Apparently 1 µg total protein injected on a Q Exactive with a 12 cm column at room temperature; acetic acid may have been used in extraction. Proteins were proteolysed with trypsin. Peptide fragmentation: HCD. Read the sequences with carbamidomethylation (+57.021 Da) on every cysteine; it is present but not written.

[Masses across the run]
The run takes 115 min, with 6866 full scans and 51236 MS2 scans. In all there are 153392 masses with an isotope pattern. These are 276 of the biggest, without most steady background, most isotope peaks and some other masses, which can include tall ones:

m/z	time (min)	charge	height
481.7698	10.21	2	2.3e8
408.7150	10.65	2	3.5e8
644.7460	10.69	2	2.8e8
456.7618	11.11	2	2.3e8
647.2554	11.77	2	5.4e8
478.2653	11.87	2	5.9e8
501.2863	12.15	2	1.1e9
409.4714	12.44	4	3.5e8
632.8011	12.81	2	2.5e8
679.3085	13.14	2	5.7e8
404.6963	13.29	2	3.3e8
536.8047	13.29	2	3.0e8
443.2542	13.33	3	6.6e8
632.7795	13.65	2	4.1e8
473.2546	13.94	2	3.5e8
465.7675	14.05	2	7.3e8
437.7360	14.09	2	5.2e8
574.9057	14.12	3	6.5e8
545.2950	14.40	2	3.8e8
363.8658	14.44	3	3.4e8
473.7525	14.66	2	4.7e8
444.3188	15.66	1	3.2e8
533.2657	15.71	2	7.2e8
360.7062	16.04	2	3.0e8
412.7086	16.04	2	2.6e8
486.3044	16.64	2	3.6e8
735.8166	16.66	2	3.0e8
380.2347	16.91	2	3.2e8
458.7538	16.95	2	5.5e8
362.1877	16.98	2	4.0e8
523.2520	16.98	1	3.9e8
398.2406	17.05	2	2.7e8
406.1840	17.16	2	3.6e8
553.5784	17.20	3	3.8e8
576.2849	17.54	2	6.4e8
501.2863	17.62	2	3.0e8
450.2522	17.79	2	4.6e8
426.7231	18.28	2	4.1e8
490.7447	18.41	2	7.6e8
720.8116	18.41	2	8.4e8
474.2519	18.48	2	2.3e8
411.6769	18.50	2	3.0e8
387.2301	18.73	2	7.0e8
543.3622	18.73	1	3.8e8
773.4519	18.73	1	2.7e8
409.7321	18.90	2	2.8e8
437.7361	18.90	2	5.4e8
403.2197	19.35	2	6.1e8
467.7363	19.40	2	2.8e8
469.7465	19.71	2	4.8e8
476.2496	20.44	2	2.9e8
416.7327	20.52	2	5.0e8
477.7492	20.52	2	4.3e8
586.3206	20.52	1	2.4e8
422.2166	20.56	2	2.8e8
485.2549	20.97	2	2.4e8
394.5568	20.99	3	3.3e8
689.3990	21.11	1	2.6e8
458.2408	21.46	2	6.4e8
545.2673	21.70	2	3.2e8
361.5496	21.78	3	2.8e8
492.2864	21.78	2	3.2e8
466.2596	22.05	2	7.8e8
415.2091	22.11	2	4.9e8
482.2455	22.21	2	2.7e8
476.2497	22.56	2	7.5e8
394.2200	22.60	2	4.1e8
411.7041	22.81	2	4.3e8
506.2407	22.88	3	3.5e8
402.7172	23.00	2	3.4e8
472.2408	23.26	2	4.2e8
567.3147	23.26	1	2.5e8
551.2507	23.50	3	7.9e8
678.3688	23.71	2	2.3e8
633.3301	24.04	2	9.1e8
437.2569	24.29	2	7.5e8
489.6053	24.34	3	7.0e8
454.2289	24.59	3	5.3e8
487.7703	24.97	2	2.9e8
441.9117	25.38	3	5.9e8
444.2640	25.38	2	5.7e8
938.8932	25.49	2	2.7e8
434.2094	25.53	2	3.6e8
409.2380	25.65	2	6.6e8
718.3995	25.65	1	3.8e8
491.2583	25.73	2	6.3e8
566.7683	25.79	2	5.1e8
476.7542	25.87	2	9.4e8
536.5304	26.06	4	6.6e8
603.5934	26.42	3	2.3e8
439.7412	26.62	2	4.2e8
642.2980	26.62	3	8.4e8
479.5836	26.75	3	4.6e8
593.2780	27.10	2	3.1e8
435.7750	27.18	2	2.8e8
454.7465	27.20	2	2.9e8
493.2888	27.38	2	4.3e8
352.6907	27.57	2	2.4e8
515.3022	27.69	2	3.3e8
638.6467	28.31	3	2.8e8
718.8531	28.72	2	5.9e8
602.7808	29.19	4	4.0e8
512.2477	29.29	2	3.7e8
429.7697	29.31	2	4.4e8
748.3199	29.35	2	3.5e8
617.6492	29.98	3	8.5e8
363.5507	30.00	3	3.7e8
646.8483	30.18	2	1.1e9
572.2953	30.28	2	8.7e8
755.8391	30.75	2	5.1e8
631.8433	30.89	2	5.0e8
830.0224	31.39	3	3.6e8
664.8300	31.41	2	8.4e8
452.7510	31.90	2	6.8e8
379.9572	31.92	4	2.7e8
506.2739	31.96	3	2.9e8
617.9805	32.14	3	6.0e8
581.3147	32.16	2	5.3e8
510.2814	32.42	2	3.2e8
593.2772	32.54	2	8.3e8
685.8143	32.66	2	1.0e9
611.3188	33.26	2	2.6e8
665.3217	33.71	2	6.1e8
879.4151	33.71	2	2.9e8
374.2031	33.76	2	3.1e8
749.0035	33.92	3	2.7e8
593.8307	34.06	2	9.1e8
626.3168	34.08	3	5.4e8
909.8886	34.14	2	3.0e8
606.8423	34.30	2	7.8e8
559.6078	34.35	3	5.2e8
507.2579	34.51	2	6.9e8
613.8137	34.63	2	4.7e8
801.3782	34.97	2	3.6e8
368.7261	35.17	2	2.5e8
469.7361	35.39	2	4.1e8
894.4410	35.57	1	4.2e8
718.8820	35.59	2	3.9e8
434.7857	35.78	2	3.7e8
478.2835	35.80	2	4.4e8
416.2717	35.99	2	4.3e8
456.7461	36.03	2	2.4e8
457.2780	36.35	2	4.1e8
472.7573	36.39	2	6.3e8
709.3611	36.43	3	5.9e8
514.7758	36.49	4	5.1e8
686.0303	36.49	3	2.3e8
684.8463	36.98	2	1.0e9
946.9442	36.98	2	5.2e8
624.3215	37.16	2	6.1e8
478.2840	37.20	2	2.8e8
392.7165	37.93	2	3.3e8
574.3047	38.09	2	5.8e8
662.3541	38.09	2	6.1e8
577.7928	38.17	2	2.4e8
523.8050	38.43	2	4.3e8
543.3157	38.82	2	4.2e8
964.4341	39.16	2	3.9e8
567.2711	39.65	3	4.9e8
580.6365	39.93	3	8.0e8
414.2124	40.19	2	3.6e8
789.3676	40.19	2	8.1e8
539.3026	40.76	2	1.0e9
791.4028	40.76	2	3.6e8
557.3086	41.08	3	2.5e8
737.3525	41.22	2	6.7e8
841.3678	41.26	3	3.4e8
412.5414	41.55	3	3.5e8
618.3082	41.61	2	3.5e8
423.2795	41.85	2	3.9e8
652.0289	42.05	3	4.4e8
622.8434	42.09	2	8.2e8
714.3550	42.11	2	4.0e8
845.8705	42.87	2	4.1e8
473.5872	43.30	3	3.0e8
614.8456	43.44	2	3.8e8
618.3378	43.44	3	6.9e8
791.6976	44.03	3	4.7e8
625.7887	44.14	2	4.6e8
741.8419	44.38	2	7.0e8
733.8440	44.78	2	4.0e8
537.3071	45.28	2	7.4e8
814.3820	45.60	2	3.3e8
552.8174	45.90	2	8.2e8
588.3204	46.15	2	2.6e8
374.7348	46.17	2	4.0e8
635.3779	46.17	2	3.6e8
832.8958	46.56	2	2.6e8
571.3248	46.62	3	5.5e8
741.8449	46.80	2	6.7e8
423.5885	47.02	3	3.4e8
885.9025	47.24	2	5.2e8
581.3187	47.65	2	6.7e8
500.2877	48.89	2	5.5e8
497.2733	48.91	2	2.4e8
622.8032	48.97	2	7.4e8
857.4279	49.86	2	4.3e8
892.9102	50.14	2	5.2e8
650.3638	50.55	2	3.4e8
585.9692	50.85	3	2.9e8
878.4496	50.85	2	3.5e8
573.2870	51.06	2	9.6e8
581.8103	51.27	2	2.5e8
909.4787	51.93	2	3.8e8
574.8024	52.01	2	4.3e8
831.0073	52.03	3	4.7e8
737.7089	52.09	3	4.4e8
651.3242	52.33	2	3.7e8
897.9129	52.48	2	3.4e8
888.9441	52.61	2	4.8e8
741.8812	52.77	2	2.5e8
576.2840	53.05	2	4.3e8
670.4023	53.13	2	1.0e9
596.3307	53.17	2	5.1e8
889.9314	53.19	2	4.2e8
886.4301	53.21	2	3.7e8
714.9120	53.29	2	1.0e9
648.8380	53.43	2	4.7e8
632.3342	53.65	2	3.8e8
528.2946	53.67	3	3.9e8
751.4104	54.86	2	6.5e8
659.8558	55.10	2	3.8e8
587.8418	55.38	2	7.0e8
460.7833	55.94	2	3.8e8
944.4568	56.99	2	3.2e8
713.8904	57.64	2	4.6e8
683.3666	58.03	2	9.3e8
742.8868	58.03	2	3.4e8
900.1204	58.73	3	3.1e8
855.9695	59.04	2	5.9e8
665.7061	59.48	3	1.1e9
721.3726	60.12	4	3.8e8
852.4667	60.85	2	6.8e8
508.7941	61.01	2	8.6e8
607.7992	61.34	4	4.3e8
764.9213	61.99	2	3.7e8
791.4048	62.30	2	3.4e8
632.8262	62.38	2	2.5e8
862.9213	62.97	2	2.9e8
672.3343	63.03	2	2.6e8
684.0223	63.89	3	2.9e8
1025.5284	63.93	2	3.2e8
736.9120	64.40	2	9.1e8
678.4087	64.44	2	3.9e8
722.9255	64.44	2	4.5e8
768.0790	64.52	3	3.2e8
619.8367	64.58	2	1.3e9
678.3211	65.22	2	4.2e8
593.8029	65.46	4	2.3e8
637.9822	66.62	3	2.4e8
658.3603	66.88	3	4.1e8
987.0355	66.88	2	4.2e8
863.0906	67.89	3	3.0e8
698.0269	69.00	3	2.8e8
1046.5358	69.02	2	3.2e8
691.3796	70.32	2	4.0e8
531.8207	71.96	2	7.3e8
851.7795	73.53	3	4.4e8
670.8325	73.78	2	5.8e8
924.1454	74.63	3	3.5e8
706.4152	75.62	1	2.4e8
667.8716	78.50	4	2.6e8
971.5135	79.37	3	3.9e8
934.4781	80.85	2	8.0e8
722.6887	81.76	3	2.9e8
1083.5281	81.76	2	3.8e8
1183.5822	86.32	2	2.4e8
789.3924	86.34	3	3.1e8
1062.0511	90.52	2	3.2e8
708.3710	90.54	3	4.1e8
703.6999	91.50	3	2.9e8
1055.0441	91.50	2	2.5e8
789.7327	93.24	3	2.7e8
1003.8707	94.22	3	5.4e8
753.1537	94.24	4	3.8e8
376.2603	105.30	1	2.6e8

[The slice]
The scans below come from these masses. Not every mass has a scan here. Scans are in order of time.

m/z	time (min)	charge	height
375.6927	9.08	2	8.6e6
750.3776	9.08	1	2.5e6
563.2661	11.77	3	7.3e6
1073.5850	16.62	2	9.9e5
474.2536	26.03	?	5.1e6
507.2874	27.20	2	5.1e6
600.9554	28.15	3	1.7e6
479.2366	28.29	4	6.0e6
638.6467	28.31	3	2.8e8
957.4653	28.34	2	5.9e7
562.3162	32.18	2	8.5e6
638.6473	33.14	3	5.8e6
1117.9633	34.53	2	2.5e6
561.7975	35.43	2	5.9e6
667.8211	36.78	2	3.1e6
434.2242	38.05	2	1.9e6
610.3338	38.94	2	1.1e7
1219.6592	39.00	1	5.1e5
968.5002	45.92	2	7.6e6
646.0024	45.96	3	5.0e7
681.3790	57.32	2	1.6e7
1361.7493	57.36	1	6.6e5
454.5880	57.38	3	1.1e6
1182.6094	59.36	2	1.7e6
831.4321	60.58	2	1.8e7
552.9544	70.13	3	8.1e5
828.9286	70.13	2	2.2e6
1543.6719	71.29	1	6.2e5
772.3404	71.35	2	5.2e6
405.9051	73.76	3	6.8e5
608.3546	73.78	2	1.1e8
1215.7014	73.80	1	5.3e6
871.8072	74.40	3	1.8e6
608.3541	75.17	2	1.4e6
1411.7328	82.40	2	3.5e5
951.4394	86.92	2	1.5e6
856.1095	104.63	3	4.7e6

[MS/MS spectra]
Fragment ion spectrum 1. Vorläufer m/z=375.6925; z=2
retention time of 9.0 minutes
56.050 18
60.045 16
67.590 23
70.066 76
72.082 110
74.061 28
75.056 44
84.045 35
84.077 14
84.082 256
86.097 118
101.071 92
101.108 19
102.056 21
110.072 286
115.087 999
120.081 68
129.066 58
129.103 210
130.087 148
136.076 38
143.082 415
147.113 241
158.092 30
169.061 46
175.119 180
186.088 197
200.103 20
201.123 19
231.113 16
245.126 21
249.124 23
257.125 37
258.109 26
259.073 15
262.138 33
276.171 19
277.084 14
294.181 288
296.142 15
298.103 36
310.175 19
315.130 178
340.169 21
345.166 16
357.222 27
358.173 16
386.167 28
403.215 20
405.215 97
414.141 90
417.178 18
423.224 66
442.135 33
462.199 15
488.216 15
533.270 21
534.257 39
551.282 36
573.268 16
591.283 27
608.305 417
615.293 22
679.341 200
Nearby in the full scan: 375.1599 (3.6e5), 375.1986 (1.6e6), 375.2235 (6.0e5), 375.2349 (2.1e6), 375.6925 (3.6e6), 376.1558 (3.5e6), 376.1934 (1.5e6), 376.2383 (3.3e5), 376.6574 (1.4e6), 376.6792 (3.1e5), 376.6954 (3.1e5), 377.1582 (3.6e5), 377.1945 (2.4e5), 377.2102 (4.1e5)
Explained peaks: 84.05 is E-H2O immonium, 84.08 is K-NH3 immonium, 101.07 is Q immonium, 101.11 is K immonium, 102.06 is E immonium, 115.09 is a2, 120.08 is F immonium, 129.07 is internal-AG, 129.10 is y1-H2O, 130.09 is y1-NH3, 143.08 is b2, 147.11 is y1, 158.09 is internal-GQ-CO, 186.09 is internal-GQ, 200.10 is b3, 257.13 is internal-AGQ, 258.11 is internal-QE, 276.17 is y2-H2O, 294.18 is y2, 296.14 is y5-NH3 2+, 315.13 is internal-GQE, 386.17 is internal-AGQE, 405.22 is y3-H2O, 423.22 is y3, 462.20 is internal-GQEF, 533.27 is y4-H2O, 534.26 is y4-NH3, 551.28 is y4, 591.28 is y5-NH3, 608.31 is y5, 679.34 is y6
Top candidate: AAGQEFK (0.99)

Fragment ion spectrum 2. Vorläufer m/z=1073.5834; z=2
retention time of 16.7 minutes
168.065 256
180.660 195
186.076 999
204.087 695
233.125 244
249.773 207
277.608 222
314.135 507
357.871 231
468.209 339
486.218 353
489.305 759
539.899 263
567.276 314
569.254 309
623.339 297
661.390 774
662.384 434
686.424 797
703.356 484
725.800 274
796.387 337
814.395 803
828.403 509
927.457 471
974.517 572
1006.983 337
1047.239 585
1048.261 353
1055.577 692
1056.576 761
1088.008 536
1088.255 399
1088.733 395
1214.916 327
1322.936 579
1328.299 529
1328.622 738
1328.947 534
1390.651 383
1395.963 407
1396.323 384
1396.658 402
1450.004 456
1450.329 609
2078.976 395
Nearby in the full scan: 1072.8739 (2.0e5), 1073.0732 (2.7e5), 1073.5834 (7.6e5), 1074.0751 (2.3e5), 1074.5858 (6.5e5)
Explained peaks: nothing assigned
Top candidate: unknown

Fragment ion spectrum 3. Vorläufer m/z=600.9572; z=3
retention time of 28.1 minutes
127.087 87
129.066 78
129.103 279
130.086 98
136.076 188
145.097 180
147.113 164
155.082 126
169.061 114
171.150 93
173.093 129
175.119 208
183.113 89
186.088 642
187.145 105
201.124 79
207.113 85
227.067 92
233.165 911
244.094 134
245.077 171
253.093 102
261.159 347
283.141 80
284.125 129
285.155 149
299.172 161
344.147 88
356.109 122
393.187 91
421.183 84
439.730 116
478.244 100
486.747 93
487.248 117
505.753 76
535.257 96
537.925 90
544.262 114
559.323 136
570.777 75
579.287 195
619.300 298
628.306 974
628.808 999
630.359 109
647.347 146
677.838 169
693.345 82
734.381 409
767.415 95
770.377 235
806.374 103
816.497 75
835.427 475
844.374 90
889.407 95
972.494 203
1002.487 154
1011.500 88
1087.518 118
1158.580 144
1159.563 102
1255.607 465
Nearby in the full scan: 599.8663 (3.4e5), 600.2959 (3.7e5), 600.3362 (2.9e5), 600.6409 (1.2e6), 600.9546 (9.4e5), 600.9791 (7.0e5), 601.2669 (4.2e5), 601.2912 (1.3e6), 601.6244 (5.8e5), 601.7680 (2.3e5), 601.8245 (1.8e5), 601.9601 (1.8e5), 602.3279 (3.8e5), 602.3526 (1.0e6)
Explained peaks: 129.10 is y1-H2O, 130.09 is y1-NH3, 145.10 is a2, 147.11 is y1, 155.08 is b2-H2O, 173.09 is b2, 261.16 is y2, 283.14 is b3-H2O, 284.13 is b3-NH3, 439.73 is y8-NH3 2+, 505.75 is y9 2+, 559.32 is y5, 570.78 is y10-NH3 2+, 579.29 is y10 2+, 630.36 is y6, 693.35 is y12 2+, 767.42 is y7, 806.37 is y14-NH3 2+
Top candidate: ATQDEVFDQHAANLNK (0.99)
Likely co-fragmented peptide: FLGQVPADHTSGSTNIR (3+, m/z 600.64): 175.12 is y1, 647.35 is y6, 734.38 is y7, 835.43 is y8, 972.49 is y9, 1087.52 is y10, 1255.61 is y12

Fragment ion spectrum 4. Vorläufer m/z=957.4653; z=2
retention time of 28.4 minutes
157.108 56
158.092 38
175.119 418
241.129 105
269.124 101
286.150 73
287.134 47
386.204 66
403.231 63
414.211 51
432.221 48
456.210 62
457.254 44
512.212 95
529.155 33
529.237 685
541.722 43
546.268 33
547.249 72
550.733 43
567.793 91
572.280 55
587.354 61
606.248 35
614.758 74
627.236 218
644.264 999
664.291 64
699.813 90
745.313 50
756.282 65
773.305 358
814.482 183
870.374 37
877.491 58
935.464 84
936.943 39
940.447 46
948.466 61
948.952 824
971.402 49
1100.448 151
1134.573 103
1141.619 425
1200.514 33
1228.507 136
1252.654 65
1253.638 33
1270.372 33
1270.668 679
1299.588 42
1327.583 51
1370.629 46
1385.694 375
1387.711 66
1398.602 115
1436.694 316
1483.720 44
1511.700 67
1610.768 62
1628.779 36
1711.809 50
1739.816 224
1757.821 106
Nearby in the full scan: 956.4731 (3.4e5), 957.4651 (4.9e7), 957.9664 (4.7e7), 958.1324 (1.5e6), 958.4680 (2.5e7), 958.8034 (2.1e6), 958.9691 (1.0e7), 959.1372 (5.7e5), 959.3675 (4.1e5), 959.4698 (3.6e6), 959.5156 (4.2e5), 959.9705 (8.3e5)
Explained peaks: 157.11 is y1-H2O, 158.09 is y1-NH3, 175.12 is y1, 269.12 is b2-NH3, 286.15 is b2, 287.13 is y2-NH3, 386.20 is y3-NH3, 403.23 is y3, 414.21 is b3, 456.21 is internal-PTEQ, 512.21 is b4-NH3, 529.24 is b4, 541.72 is b9-H2O 2+, 550.73 is b9 2+, 587.35 is y5, 606.25 is b10-NH3 2+, 614.76 is b10 2+, 627.24 is b5-NH3, 644.26 is b5, 664.29 is b11 2+, 699.81 is b12 2+, 745.31 is a6, 756.28 is b6-NH3, 773.31 is b6, 814.48 is y7, 870.37 is b7, 948.47 is prec-H2O 2+, 948.95 is prec-NH3 2+, 971.40 is b8, 1100.45 is b9, 1141.62 is y10, 1200.51 is a10, 1228.51 is b10, 1252.65 is y11-H2O, 1253.64 is y11-NH3, 1270.67 is y11, 1299.59 is a11, 1327.58 is b11, 1370.63 is a12, 1385.69 is y12, 1398.60 is b12, 1511.70 is b13, 1610.77 is b14, 1628.78 is y14, 1711.81 is a15, 1739.82 is b15, 1757.82 is y15
Top candidate: REQDDEPTEQVAIVER (0.99)

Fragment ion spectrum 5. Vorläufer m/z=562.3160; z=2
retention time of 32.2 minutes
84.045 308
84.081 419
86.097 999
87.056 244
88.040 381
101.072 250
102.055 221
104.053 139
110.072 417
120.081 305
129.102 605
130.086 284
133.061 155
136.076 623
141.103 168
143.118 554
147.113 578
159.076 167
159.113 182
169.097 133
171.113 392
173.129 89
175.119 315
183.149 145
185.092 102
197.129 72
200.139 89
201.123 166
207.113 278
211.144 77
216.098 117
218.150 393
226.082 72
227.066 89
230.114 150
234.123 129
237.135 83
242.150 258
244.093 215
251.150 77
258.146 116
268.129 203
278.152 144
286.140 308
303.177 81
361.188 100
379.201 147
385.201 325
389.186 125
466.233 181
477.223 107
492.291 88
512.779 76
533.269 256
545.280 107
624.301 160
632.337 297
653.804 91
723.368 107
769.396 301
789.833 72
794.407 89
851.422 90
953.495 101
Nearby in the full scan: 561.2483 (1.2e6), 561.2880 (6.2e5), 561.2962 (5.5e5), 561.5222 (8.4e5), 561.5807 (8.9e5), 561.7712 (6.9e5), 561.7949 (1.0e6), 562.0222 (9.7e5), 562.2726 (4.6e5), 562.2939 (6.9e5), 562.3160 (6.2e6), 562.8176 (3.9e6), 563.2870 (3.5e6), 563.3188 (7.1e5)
Explained peaks: 84.05 is E-H2O immonium, 86.10 is L/I immonium, 102.06 is E immonium, 110.07 is H immonium, 143.12 is a2, 171.11 is b2, 175.12 is y1, 242.15 is b3, 303.18 is y3, 385.20 is y7 2+, 492.29 is b5, 512.78 is y10 2+, 533.27 is y5, 632.34 is y6, 769.40 is y7
Top candidate: VAALHVTEGAR (0.99)

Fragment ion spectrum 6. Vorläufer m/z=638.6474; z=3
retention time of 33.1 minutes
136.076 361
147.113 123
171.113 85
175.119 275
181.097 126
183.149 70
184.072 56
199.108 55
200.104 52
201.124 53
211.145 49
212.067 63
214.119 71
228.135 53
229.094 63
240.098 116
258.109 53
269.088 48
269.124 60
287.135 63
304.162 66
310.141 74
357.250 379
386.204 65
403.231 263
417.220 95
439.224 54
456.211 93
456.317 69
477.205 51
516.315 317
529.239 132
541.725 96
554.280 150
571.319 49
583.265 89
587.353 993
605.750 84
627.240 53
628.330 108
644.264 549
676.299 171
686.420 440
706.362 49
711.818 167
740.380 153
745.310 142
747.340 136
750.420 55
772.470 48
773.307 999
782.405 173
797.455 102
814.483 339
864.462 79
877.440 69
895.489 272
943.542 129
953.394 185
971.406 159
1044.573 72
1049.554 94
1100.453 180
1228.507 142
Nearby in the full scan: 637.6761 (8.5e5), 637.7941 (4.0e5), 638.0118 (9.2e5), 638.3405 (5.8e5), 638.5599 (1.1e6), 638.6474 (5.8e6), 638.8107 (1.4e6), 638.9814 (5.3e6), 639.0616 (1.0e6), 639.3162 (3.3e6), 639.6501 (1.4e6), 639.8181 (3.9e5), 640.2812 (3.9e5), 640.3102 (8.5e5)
Same neutral mass as scan 4, at another charge, but 5 min later. The peaks in common include that scan's b6, b8, b9, b10, y1, y3, y5 and y7.
Explained peaks: 171.11 is internal-VA, 175.12 is y1, 181.10 is internal-PT-H2O, 199.11 is internal-PT, 228.14 is internal-QV, 240.10 is internal-EQ-H2O, 258.11 is internal-EQ, 269.12 is b2-NH3, 287.14 is y2-NH3, 304.16 is y2, 386.20 is y3-NH3, 403.23 is y3, 456.21 is internal-PTEQ, 477.21 is b8-H2O 2+, 516.32 is y4, 529.24 is b4, 541.73 is b9-H2O 2+, 571.32 is y10 2+, 587.35 is y5, 605.75 is b10-H2O 2+, 627.24 is b5-NH3, 644.26 is b5, 686.42 is y6, 745.31 is a6, 773.31 is b6, 797.46 is y7-NH3, 814.48 is y7, 953.39 is b8-H2O, 971.41 is b8, 1044.57 is y9, 1100.45 is b9, 1228.51 is b10
Top candidate: REQDDEPTEQVAIVER (0.99)
Likely co-fragmented peptide: KGDEVVPGLYAAGECGAHSVHGANR (4+, m/z 638.56): 417.22 is y4, 554.28 is y5, 628.33 is b6, 740.38 is y7, 782.41 is b8, 877.44 is y8, 895.49 is b9

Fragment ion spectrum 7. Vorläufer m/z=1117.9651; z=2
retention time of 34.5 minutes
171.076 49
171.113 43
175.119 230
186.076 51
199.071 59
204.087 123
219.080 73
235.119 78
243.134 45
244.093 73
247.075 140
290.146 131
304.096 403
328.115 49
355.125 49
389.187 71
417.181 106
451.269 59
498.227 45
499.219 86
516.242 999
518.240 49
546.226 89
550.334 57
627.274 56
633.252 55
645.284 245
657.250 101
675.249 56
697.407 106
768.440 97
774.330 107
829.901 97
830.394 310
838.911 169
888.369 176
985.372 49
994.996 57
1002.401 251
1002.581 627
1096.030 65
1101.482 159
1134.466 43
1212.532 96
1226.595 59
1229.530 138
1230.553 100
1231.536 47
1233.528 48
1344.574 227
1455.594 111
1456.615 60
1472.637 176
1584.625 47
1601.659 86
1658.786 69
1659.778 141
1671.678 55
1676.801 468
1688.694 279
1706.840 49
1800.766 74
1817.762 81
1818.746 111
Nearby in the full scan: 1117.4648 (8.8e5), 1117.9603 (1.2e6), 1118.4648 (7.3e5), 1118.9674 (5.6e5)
Explained peaks: 171.11 is internal-GL, 175.12 is y1, 219.08 is a2, 243.13 is internal-LE, 244.09 is internal-QD, 247.08 is b2, 290.15 is y2, 304.10 is b3, 389.19 is a4, 417.18 is b4, 498.23 is y4-H2O, 499.22 is y4-NH3, 516.24 is y4, 546.23 is b5, 627.27 is y5-H2O, 633.25 is b6, 645.28 is y5, 774.33 is y6, 888.37 is y7, 985.37 is y8-NH3, 1002.40 is y8, 1101.48 is y9, 1212.53 is y10-NH3, 1229.53 is y10, 1344.57 is y11, 1455.59 is y12-NH3, 1472.64 is y12, 1584.63 is y13-NH3, 1601.66 is y13, 1671.68 is y14-NH3, 1688.69 is y14, 1817.76 is y15
Top candidate: DMGLESEQDQVNNEEPEDR with an M+1 precursor (0.99)

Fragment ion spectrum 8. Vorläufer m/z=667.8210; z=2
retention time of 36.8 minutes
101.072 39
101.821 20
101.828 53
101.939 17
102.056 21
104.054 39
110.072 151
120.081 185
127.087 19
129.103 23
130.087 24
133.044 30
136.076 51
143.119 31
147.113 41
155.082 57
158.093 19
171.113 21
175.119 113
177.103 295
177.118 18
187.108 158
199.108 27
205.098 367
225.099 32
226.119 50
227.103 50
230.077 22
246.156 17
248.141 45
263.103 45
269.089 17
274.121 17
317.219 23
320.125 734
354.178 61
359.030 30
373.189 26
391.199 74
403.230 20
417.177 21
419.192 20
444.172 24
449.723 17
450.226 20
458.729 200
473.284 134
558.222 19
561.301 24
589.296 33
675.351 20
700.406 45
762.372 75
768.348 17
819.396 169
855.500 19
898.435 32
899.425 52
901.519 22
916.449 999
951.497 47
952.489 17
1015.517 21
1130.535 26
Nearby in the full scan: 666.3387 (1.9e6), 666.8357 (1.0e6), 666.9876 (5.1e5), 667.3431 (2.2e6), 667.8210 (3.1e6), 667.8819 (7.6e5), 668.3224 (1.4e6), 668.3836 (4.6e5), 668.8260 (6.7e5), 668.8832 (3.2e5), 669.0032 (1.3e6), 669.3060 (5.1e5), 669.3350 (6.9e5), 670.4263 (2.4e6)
Explained peaks: 120.08 is F immonium, 127.09 is internal-PG-CO, 155.08 is internal-PG, 158.09 is y1-NH3, 175.12 is y1, 177.10 is a2, 205.10 is b2, 230.08 is internal-DN, 246.16 is y2, 263.10 is internal-FD, 320.13 is b3, 391.20 is a4, 419.19 is b4, 444.17 is internal-PGSSD, 449.72 is y9-H2O 2+, 458.73 is y9 2+, 473.28 is y4, 762.37 is y7, 819.40 is y8, 898.44 is y9-H2O, 899.43 is y9-NH3, 916.45 is y9, 1015.52 is y10, 1130.54 is y11
Top candidate: GFDVPGSSDNLAR (0.99)

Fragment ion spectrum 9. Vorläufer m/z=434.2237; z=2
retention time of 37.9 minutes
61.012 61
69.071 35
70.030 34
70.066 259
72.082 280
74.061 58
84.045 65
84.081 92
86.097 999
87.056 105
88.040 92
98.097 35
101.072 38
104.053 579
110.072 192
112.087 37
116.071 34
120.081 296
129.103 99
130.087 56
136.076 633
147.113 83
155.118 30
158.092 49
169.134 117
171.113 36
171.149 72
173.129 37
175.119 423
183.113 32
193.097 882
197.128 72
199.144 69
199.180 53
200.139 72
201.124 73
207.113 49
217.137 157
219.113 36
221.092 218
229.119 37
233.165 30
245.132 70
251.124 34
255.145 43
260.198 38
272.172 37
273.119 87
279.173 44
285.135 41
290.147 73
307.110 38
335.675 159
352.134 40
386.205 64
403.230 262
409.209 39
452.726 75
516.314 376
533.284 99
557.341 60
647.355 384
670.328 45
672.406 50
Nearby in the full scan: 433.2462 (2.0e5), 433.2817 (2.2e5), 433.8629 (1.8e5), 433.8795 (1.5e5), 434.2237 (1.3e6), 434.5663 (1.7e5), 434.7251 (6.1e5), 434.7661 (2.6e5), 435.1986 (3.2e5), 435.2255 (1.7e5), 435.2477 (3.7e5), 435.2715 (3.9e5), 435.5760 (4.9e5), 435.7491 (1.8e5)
Explained peaks: 86.10 is L/I immonium, 88.04 is D immonium, 104.05 is M immonium, 112.09 is R-NH3 immonium, 136.08 is Y immonium, 158.09 is y1-NH3, 175.12 is y1, 193.10 is a2, 201.12 is internal-LD-CO, 217.14 is internal-ML-CO, 221.09 is b2, 229.12 is internal-LD, 245.13 is internal-ML, 273.12 is y2-NH3, 290.15 is y2, 352.13 is b3, 386.21 is y3-NH3, 403.23 is y3, 516.31 is y4, 647.36 is y5
Top candidate: GYMLLDR (0.99)

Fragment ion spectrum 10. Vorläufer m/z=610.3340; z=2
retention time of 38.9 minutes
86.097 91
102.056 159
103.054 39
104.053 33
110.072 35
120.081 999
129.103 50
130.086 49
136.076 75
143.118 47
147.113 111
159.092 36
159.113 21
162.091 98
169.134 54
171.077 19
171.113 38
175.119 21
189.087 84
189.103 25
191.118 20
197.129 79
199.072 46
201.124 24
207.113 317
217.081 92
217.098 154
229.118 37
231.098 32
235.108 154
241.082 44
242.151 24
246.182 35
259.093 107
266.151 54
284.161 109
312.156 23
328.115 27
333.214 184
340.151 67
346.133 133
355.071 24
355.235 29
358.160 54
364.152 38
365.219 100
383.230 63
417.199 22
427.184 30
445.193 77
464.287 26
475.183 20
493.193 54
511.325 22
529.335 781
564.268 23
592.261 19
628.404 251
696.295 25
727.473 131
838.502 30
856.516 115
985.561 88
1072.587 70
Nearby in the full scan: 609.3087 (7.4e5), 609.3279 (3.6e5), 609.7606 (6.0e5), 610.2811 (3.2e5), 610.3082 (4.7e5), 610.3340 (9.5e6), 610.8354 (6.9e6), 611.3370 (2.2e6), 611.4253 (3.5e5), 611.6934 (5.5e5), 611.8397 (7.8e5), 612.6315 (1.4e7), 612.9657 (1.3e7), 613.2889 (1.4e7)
Explained peaks: 102.06 is E immonium, 120.08 is F immonium, 129.10 is y1-H2O, 130.09 is y1-NH3, 147.11 is y1, 169.13 is internal-VP-CO, 189.09 is internal-SE-CO, 197.13 is internal-VP, 199.07 is internal-SE-H2O, 201.12 is internal-EV-CO, 207.11 is a2, 217.08 is internal-SE, 217.10 is b2-H2O, 229.12 is internal-EV, 231.10 is internal-EE-CO, 235.11 is b2, 241.08 is internal-EE-H2O, 246.18 is y2, 259.09 is internal-EE, 266.15 is internal-PVS-H2O, 284.16 is internal-PVS, 333.21 is y3, 340.15 is internal-EEV-H2O, 355.24 is y7-H2O 2+, 358.16 is internal-EEV, 364.15 is b3, 383.23 is internal-VPVS, 445.19 is internal-SEEV, 475.18 is b4-H2O, 493.19 is b4, 511.33 is y5-H2O, 529.34 is y5, 564.27 is a5, 592.26 is b5, 628.40 is y6, 727.47 is y7, 838.50 is y8-H2O, 856.52 is y8, 985.56 is y9, 1072.59 is y10
Top candidate: FSEEVVPVSVK (0.99)

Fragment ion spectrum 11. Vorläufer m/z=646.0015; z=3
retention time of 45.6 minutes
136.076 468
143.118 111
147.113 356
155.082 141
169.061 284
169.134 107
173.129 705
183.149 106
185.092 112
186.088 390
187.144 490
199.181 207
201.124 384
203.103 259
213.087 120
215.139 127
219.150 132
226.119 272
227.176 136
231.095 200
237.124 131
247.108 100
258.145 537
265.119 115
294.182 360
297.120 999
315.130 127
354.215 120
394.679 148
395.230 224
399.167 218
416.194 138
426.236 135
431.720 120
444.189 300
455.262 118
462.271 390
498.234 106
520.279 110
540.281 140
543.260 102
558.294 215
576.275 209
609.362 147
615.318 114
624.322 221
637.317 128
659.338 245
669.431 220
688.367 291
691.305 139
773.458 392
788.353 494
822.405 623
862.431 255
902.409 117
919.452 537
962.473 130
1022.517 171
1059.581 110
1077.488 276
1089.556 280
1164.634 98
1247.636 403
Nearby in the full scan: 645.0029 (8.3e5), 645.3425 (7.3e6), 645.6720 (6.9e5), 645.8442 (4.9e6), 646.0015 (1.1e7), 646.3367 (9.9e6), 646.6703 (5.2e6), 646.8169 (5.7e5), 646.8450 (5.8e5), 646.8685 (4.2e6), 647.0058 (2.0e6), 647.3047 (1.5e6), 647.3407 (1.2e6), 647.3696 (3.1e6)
Explained peaks: 136.08 is Y immonium, 147.11 is y1, 169.06 is b2-H2O, 294.18 is y2, 297.12 is b3-H2O, 315.13 is b3, 354.22 is internal-KPQ, 395.23 is y3, 426.24 is internal-PQTV, 444.19 is b4-H2O, 455.26 is internal-KPQT, 540.28 is y4-H2O, 543.26 is b5-H2O, 558.29 is y4, 615.32 is y10-H2O 2+, 624.32 is y10 2+, 659.34 is y5, 688.37 is y11 2+, 822.41 is y6, 1022.52 is y8, 1247.64 is y10
Top candidate: EGQFVKPQTVYTYTFK (0.99)

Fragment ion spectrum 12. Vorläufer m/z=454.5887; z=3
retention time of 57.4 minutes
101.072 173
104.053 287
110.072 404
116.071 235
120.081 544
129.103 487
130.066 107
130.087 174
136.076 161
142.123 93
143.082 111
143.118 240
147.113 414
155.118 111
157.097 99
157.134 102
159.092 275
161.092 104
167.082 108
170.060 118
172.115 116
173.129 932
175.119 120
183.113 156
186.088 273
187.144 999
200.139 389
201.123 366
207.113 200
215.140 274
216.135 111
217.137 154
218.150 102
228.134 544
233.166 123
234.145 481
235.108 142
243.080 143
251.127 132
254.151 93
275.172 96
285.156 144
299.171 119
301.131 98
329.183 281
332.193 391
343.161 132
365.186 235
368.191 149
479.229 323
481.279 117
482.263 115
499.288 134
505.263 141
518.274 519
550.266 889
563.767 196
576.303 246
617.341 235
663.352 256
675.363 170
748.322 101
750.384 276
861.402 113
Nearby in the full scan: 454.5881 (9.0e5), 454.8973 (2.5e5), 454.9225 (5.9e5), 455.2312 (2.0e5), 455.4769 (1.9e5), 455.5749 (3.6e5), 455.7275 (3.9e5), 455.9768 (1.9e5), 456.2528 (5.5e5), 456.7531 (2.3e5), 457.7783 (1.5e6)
Explained peaks: 104.05 is M immonium, 129.10 is y1-H2O, 130.09 is y1-NH3, 147.11 is y1, 187.14 is a2, 215.14 is b2, 216.14 is y2-H2O, 234.15 is y2, 285.16 is internal-NLG, 299.17 is internal-LAN, 329.18 is b3, 365.19 is y3, 479.23 is y4, 481.28 is b5-H2O, 482.26 is b5-NH3, 499.29 is b5, 550.27 is y5, 663.35 is y6, 750.38 is y7
Top candidate: TINLGLSLANMSK (0.99)
Likely co-fragmented peptide: SIEMDGLVWGGAK (3+, m/z 454.90): 201.12 is b2, 218.15 is y2, 275.17 is y3, 332.19 is y4, 518.27 is y5, 617.34 is y6

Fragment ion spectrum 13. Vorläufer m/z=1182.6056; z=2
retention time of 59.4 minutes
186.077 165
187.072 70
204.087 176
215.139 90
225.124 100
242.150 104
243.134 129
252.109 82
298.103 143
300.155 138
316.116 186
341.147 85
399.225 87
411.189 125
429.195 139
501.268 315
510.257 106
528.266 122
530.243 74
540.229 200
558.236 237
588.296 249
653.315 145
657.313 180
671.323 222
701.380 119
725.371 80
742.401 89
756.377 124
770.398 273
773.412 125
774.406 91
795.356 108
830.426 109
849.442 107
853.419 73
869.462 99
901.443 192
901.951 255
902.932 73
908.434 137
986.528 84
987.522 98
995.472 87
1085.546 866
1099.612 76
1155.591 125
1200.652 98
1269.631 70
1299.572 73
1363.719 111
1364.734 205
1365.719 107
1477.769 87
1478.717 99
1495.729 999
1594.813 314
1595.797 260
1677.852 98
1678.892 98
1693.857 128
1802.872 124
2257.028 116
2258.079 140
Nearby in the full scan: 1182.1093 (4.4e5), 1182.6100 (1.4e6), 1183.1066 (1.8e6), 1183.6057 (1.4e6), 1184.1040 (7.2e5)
Explained peaks: 187.07 is internal-EG, 215.14 is a2, 225.12 is b2-H2O, 243.13 is b2, 298.10 is internal-EGE-H2O, 300.16 is internal-IEG, 316.12 is internal-EGE, 341.15 is internal-PEN, 399.23 is internal-GELV, 411.19 is b4-H2O, 429.20 is b4, 501.27 is y4, 530.24 is a5, 540.23 is b5-H2O, 558.24 is b5, 588.30 is y5, 653.32 is b6-H2O, 671.32 is b6, 701.38 is y6, 742.40 is a7, 770.40 is b7, 830.43 is y7, 869.46 is b8, 1155.59 is y10, 1269.63 is y11, 1478.72 is y13-NH3, 1495.73 is y13, 1594.81 is y14, 1693.86 is y15
Top candidate: EIEGELVVPENPVEEISPEQK (0.90)

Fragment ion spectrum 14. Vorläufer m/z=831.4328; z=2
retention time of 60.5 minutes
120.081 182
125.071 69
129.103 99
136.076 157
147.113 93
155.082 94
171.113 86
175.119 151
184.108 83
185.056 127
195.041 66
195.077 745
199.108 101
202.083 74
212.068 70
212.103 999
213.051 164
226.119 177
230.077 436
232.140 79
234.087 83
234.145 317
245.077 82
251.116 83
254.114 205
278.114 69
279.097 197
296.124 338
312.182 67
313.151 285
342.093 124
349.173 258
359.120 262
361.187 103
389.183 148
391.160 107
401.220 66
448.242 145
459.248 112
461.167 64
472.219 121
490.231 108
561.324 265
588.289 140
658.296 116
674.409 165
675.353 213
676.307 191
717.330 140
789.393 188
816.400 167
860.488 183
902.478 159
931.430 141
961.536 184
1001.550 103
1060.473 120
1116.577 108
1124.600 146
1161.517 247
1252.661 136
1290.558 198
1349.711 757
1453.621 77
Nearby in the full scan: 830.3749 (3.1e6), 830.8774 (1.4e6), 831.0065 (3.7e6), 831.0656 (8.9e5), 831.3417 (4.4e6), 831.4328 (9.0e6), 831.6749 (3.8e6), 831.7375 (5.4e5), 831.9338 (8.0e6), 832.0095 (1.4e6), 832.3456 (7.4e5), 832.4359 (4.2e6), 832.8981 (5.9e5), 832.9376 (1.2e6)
Explained peaks: 129.10 is y1-H2O, 136.08 is Y immonium, 147.11 is y1, 155.08 is internal-PG, 171.11 is internal-PT-CO, 184.11 is a2, 195.08 is b2-NH3, 199.11 is internal-PT, 212.10 is b2, 226.12 is internal-PGA, 234.15 is y2, 296.12 is b3-NH3, 313.15 is b3, 349.17 is y3, 389.18 is internal-PGAY, 401.22 is internal-TWI, 448.24 is y4, 490.23 is internal-PGAYT, 561.32 is y5, 674.41 is y6, 676.31 is internal-PGAYTW, 860.49 is y7, 961.54 is y8, 1124.60 is y9, 1252.66 is y11, 1349.71 is y12
Top candidate: NPTPGAYTWILVDSK (0.99)
Likely co-fragmented peptide: DNEFMTADNYETEDVEEFHR (3+, m/z 831.01): 175.12 is y1, 230.08 is b2, 359.12 is b3, 459.25 is y3, 588.29 is y4, 717.33 is y5, 816.40 is y6, 931.43 is y7, 1060.47 is y8, 1161.52 is y9, 1290.56 is y10, 1453.62 is y11

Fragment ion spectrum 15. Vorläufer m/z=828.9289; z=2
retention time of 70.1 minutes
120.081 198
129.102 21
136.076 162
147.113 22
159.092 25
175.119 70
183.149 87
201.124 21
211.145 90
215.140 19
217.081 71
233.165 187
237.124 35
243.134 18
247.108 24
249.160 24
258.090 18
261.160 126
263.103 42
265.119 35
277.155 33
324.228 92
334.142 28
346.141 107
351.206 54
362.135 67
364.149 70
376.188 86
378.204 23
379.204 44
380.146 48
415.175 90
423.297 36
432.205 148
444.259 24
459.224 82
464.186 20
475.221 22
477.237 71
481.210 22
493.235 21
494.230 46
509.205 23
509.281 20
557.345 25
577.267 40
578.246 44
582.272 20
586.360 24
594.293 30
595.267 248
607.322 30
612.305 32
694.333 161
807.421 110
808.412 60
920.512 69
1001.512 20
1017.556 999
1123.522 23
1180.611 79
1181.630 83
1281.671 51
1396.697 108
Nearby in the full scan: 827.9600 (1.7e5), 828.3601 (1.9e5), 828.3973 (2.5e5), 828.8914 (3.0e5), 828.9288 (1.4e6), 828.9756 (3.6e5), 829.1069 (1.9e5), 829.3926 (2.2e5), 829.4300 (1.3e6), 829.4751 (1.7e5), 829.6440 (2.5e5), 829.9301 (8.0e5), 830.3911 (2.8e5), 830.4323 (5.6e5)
Explained peaks: 120.08 is F immonium, 136.08 is Y immonium, 175.12 is y1, 183.15 is internal-PL-CO, 211.15 is internal-PL, 217.08 is internal-DT, 233.17 is a2, 237.12 is internal-TY-CO, 247.11 is internal-TY-H2O, 258.09 is internal-PC, 261.16 is b2, 263.10 is internal-FD, 265.12 is internal-TY, 324.23 is internal-PLL, 346.14 is internal-FDT-H2O, 362.14 is internal-DTY-H2O, 364.15 is internal-FDT, 376.19 is b3, 380.15 is internal-DTY, 415.18 is y3-NH3, 423.30 is internal-PLLV, 432.21 is y3, 459.22 is b4-H2O, 477.24 is b4, 509.28 is y8 2+, 578.25 is y4-NH3, 586.36 is internal-PLLVY, 595.27 is y4, 694.33 is y5, 807.42 is y6, 920.51 is y7, 1017.56 is y8, 1180.61 is y9, 1281.67 is y10, 1396.70 is y11
Top candidate: LFDTYPLLVYPCR (0.99)

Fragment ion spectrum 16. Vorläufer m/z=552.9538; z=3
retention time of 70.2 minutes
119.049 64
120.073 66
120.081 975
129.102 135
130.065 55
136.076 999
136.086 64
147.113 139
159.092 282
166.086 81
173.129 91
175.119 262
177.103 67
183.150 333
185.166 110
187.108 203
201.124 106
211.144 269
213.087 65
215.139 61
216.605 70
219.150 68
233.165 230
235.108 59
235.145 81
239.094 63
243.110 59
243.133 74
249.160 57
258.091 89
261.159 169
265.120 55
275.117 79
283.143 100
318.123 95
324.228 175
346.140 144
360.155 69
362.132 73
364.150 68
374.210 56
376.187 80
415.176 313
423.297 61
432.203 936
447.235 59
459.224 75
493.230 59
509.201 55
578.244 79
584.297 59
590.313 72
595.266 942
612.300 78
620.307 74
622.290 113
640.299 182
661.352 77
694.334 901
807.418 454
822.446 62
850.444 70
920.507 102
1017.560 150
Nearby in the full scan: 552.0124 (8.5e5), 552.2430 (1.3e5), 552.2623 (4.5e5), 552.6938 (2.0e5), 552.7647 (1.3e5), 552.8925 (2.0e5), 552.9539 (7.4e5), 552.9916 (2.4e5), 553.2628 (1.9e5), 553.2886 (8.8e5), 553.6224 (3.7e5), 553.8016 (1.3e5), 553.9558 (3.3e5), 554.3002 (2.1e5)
Same neutral mass as scan 15, in a different charge state and at about the same time. The peaks in common include that scan's b3, y1, y3, y4, y5, y6, y7 and y8.
Explained peaks: 120.08 is F immonium, 136.08 is Y immonium, 175.12 is y1, 183.15 is internal-PL-CO, 211.14 is internal-PL, 216.61 is y3 2+, 233.17 is a2, 258.09 is internal-PC, 261.16 is b2, 265.12 is internal-TY, 318.12 is y2-NH3, 324.23 is internal-PLL, 346.14 is internal-FDT-H2O, 364.15 is internal-FDT, 374.21 is internal-YPL, 376.19 is b3, 415.18 is y3-NH3, 423.30 is internal-PLLV, 432.20 is y3, 459.22 is b4-H2O, 578.24 is y4-NH3, 595.27 is y4, 612.30 is a5, 622.29 is b5-H2O, 640.30 is b5, 694.33 is y5, 807.42 is y6, 920.51 is y7, 1017.56 is y8
Top candidate: LFDTYPLLVYPCR (0.99)

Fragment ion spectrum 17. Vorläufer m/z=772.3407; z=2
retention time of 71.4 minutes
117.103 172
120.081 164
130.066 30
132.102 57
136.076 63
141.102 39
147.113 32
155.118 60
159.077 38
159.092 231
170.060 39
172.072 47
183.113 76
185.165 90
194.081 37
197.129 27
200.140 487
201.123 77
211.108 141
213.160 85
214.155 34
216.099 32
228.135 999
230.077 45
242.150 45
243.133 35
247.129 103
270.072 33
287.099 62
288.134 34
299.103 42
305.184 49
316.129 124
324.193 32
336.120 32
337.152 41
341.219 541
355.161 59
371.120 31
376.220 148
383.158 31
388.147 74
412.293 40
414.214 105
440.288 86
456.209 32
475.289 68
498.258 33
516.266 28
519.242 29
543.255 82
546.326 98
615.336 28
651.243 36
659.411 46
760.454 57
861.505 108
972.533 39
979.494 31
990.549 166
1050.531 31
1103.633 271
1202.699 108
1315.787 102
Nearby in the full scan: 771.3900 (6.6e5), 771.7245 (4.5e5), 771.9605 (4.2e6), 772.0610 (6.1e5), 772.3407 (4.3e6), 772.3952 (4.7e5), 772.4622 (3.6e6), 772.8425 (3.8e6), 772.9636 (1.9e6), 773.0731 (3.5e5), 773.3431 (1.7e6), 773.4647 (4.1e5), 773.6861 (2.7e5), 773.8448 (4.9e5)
Explained peaks: 120.08 is F immonium, 132.10 is y1, 136.08 is Y immonium, 159.09 is W immonium, 200.14 is a2, 211.11 is b2-NH3, 228.14 is b2, 247.13 is y2, 287.10 is internal-GND, 336.12 is internal-YGD, 388.15 is internal-TGND, 414.21 is b3, 519.24 is y5, 543.26 is b4
Top candidate: NIWEYGDFTGNDI (0.99)
Likely co-fragmented peptide: VQLVIETTLAVAGTK (2+, m/z 771.96): 147.11 is y1, 305.18 is y3, 341.22 is b3, 376.22 is y4, 440.29 is b4, 475.29 is y5, 546.33 is y6, 659.41 is y7, 760.45 is y8, 861.51 is y9, 990.55 is y10, 1103.63 is y11, 1202.70 is y12, 1315.79 is y13

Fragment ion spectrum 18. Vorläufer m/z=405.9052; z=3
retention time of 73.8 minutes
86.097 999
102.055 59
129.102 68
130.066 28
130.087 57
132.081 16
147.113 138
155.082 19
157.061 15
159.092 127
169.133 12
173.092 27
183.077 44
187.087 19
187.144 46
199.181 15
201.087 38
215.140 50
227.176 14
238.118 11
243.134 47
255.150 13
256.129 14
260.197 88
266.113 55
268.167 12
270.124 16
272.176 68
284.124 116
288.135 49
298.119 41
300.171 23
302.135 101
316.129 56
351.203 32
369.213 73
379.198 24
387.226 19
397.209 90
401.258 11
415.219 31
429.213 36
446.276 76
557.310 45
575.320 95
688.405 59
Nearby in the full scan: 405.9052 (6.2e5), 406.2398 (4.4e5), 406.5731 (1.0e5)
Explained peaks: 86.10 is L/I immonium, 102.06 is a1, 129.10 is y1-H2O, 130.09 is y1-NH3, 147.11 is y1, 159.09 is W immonium, 173.09 is a2, 183.08 is b2-H2O, 187.14 is internal-TL-CO, 199.18 is internal-LL-CO, 201.09 is b2, 215.14 is internal-TL, 227.18 is internal-LL, 243.13 is internal-LE, 260.20 is y2, 272.18 is internal-WI-CO, 284.12 is b3-H2O, 288.14 is internal-EW-CO, 298.12 is internal-EW-H2O, 300.17 is internal-WI, 302.14 is b3, 316.13 is internal-EW, 387.23 is a4, 397.21 is b4-H2O, 415.22 is b4, 429.21 is internal-LEW, 446.28 is y3, 557.31 is y4-H2O, 575.32 is y4, 688.41 is y5
Top candidate: EATLLLEWIK (0.99)

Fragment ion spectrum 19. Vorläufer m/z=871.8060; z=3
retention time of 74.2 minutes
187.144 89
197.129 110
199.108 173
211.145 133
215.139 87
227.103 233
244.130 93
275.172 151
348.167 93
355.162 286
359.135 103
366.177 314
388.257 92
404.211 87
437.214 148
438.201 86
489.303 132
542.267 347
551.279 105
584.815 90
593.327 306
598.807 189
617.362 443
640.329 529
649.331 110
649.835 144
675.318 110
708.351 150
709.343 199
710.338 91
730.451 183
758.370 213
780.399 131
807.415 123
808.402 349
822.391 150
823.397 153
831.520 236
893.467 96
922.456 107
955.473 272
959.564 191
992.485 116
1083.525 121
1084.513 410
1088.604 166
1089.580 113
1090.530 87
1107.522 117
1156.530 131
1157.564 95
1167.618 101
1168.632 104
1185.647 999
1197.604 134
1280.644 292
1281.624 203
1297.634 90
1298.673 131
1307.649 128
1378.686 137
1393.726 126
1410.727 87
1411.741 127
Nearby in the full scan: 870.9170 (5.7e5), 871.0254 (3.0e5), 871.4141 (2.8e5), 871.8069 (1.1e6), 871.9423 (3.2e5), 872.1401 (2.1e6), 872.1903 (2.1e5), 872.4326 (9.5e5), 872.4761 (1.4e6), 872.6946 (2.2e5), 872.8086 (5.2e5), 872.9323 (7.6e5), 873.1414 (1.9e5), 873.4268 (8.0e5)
Explained peaks: 187.14 is internal-LT-CO, 197.13 is internal-LT-H2O, 199.11 is internal-PE-CO, 211.15 is internal-LP, 215.14 is internal-LT, 227.10 is internal-PE, 275.17 is y3, 355.16 is b6-NH3 2+, 388.26 is y4, 404.21 is b7-H2O 2+, 489.30 is y5, 542.27 is b9-H2O 2+, 551.28 is b9 2+, 584.82 is y12-NH3 2+, 593.33 is y12 2+, 598.81 is b10-H2O 2+, 617.36 is y7, 649.33 is b11-H2O 2+, 649.84 is b11-NH3 2+, 708.35 is b6-H2O, 709.34 is b6-NH3, 730.45 is y8, 807.42 is b7-H2O, 808.40 is b7-NH3, 955.47 is b8-NH3, 959.56 is y10, 1083.53 is b9-H2O, 1084.51 is b9-NH3, 1088.60 is y11, 1167.62 is y12-H2O, 1168.63 is y12-NH3, 1185.65 is y12, 1197.60 is b10-NH3, 1410.73 is b12-H2O, 1411.74 is b12-NH3
Top candidate: QPYLSHVFELTLPEQTLGATIGAK (0.90)

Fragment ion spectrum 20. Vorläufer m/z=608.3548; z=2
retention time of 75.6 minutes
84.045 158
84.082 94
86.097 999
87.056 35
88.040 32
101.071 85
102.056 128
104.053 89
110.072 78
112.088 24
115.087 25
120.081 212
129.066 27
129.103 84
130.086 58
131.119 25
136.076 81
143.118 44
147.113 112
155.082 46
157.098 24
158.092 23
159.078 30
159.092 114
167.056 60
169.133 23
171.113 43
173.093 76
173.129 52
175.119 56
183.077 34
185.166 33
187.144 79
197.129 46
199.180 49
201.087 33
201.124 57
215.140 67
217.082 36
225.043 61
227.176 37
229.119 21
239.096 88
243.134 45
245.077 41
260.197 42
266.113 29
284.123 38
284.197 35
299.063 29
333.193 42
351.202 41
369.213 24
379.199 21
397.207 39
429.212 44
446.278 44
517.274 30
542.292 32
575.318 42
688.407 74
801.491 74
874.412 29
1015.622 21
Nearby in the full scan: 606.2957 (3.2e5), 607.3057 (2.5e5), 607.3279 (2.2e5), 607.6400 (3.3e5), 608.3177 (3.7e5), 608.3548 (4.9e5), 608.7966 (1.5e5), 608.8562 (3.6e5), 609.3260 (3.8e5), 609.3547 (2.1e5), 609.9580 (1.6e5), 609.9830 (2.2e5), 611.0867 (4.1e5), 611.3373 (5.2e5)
Same neutral mass as scan 18, at another charge, but 2 min later. Recurring here: scan 18's b2, y1, y2, y3, y4 and y5.
Explained peaks: 84.05 is E-H2O immonium, 84.08 is K-NH3 immonium, 86.10 is L/I immonium, 102.06 is a1, 129.10 is y1-H2O, 130.09 is y1-NH3, 147.11 is y1, 159.09 is W immonium, 173.09 is a2, 183.08 is b2-H2O, 187.14 is internal-TL-CO, 197.13 is internal-TL-H2O, 199.18 is internal-LL-CO, 201.09 is b2, 215.14 is internal-TL, 227.18 is internal-LL, 243.13 is internal-LE, 260.20 is y2, 284.12 is b3-H2O, 397.21 is b4-H2O, 429.21 is internal-LEW, 446.28 is y3, 575.32 is y4, 688.41 is y5, 801.49 is y6, 1015.62 is y8
Top candidate: EATLLLEWIK (0.99)

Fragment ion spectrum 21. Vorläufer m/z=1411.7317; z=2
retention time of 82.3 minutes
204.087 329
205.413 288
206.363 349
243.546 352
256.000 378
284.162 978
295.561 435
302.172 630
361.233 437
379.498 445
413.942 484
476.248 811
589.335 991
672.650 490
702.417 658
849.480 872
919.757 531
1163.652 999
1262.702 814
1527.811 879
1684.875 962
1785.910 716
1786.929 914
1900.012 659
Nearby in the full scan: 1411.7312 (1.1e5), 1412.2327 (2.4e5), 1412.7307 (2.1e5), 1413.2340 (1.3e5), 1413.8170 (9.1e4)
Explained peaks: 284.16 is b3-H2O, 302.17 is b3, 476.25 is y4, 589.34 is y5, 702.42 is y6, 849.48 is y7, 1163.65 is y10, 1262.70 is y11, 1684.88 is y15, 1785.91 is y16
Top candidate: STLIYDGSSLTSATYVSNLFLLNQSK (0.90)

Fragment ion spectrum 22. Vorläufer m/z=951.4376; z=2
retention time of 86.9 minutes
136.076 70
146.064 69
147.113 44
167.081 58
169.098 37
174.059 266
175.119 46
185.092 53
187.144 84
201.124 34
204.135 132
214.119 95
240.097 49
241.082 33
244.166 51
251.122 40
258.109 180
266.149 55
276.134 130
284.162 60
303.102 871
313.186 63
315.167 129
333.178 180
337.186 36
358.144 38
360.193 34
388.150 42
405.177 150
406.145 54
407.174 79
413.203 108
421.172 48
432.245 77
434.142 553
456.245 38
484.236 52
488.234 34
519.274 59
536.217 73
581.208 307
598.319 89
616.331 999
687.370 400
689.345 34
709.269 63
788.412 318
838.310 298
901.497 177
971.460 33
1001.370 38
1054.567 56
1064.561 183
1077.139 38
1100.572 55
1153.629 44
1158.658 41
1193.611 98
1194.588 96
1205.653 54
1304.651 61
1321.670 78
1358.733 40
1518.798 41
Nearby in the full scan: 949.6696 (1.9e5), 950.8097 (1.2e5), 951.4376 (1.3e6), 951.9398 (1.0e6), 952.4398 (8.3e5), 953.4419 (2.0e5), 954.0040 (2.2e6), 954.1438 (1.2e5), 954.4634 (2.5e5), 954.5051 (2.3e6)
Explained peaks: 136.08 is Y immonium, 146.06 is a1, 147.11 is y1, 167.08 is internal-PS-H2O, 169.10 is internal-AP, 174.06 is b1, 185.09 is internal-PS, 204.14 is y2, 240.10 is internal-QE-H2O, 258.11 is internal-QE, 266.15 is internal-PSV-H2O, 276.13 is internal-FQ, 284.16 is internal-PSV, 303.10 is b2, 315.17 is y3-H2O, 333.18 is y3, 405.18 is internal-FQE, 406.15 is a3, 407.17 is internal-MFQ, 413.20 is internal-PSVE, 421.17 is internal-QEY, 432.25 is y4, 434.14 is b3, 519.27 is y5, 536.22 is internal-EMFQ, 581.21 is b4, 598.32 is y6-H2O, 616.33 is y6, 687.37 is y7, 709.27 is b5, 788.41 is y8, 838.31 is b6, 901.50 is y9, 1001.37 is b7, 1064.56 is y10, 1193.61 is y11, 1304.65 is y12-NH3, 1321.67 is y12
Top candidate: (ac)-MEMFQEYLTAPSVEGK (0.99)

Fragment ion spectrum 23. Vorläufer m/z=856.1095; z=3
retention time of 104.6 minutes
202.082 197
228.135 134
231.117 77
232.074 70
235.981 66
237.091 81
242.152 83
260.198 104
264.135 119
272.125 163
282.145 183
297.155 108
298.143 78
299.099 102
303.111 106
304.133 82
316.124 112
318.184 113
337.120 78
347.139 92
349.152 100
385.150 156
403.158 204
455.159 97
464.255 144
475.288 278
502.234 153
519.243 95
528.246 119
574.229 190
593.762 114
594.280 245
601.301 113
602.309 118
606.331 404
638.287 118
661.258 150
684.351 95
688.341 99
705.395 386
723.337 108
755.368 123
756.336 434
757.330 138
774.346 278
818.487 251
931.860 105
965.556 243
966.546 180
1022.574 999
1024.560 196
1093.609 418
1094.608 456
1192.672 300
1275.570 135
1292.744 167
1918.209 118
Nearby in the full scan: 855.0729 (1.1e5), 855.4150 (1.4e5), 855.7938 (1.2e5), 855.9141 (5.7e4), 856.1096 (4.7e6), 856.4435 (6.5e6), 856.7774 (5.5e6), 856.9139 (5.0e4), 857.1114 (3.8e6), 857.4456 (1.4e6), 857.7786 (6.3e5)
Explained peaks: 228.14 is internal-VAG, 231.12 is internal-VM, 232.07 is internal-CA, 260.20 is y2, 272.13 is b3, 303.11 is internal-CAA, 304.13 is internal-TMA, 318.18 is internal-GFL, 347.14 is internal-MNT, 475.29 is y4, 502.23 is internal-PTTMA, 574.23 is b6, 601.30 is internal-PTTMAV, 606.33 is y5, 661.26 is b7, 705.40 is y6, 756.34 is b8-H2O, 774.35 is b8, 818.49 is y7, 965.56 is y8, 1022.57 is y9, 1093.61 is y10, 1094.61 is y10 isotope, 1192.67 is y11, 1275.57 is b13
Top candidate: DGVCAASLPTTMAVVAGFLVMNTLK (0.99)

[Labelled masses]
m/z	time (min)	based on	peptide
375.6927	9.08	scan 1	AAGQEFK
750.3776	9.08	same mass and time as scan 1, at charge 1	AAGQEFK
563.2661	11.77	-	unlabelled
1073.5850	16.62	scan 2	unlabelled
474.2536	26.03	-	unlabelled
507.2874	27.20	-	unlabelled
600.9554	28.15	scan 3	ATQDEVFDQHAANLNK
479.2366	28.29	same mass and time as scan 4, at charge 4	REQDDEPTEQVAIVER
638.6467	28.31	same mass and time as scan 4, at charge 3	REQDDEPTEQVAIVER
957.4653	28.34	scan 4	REQDDEPTEQVAIVER
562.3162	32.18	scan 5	VAALHVTEGAR
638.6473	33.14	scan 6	REQDDEPTEQVAIVER
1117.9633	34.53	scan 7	DMGLESEQDQVNNEEPEDR with an M+1 precursor
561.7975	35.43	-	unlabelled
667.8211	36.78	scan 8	GFDVPGSSDNLAR
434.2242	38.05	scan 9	GYMLLDR
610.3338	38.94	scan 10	FSEEVVPVSVK
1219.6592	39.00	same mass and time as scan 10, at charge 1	FSEEVVPVSVK
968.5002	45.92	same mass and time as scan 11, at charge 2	EGQFVKPQTVYTYTFK
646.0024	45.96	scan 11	EGQFVKPQTVYTYTFK
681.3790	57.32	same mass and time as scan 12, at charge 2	TINLGLSLANMSK
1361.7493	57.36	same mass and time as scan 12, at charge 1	TINLGLSLANMSK
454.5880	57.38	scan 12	TINLGLSLANMSK
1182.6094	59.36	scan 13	EIEGELVVPENPVEEISPEQK
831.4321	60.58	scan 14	NPTPGAYTWILVDSK
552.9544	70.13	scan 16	LFDTYPLLVYPCR
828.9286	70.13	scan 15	LFDTYPLLVYPCR
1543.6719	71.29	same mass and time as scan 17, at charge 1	NIWEYGDFTGNDI
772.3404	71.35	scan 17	NIWEYGDFTGNDI
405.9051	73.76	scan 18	EATLLLEWIK
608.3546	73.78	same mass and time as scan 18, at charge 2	EATLLLEWIK
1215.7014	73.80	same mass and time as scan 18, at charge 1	EATLLLEWIK
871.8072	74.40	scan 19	QPYLSHVFELTLPEQTLGATIGAK
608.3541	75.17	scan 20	EATLLLEWIK
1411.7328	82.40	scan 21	STLIYDGSSLTSATYVSNLFLLNQSK
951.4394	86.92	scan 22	(ac)-MEMFQEYLTAPSVEGK
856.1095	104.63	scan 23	DGVCAASLPTTMAVVAGFLVMNTLK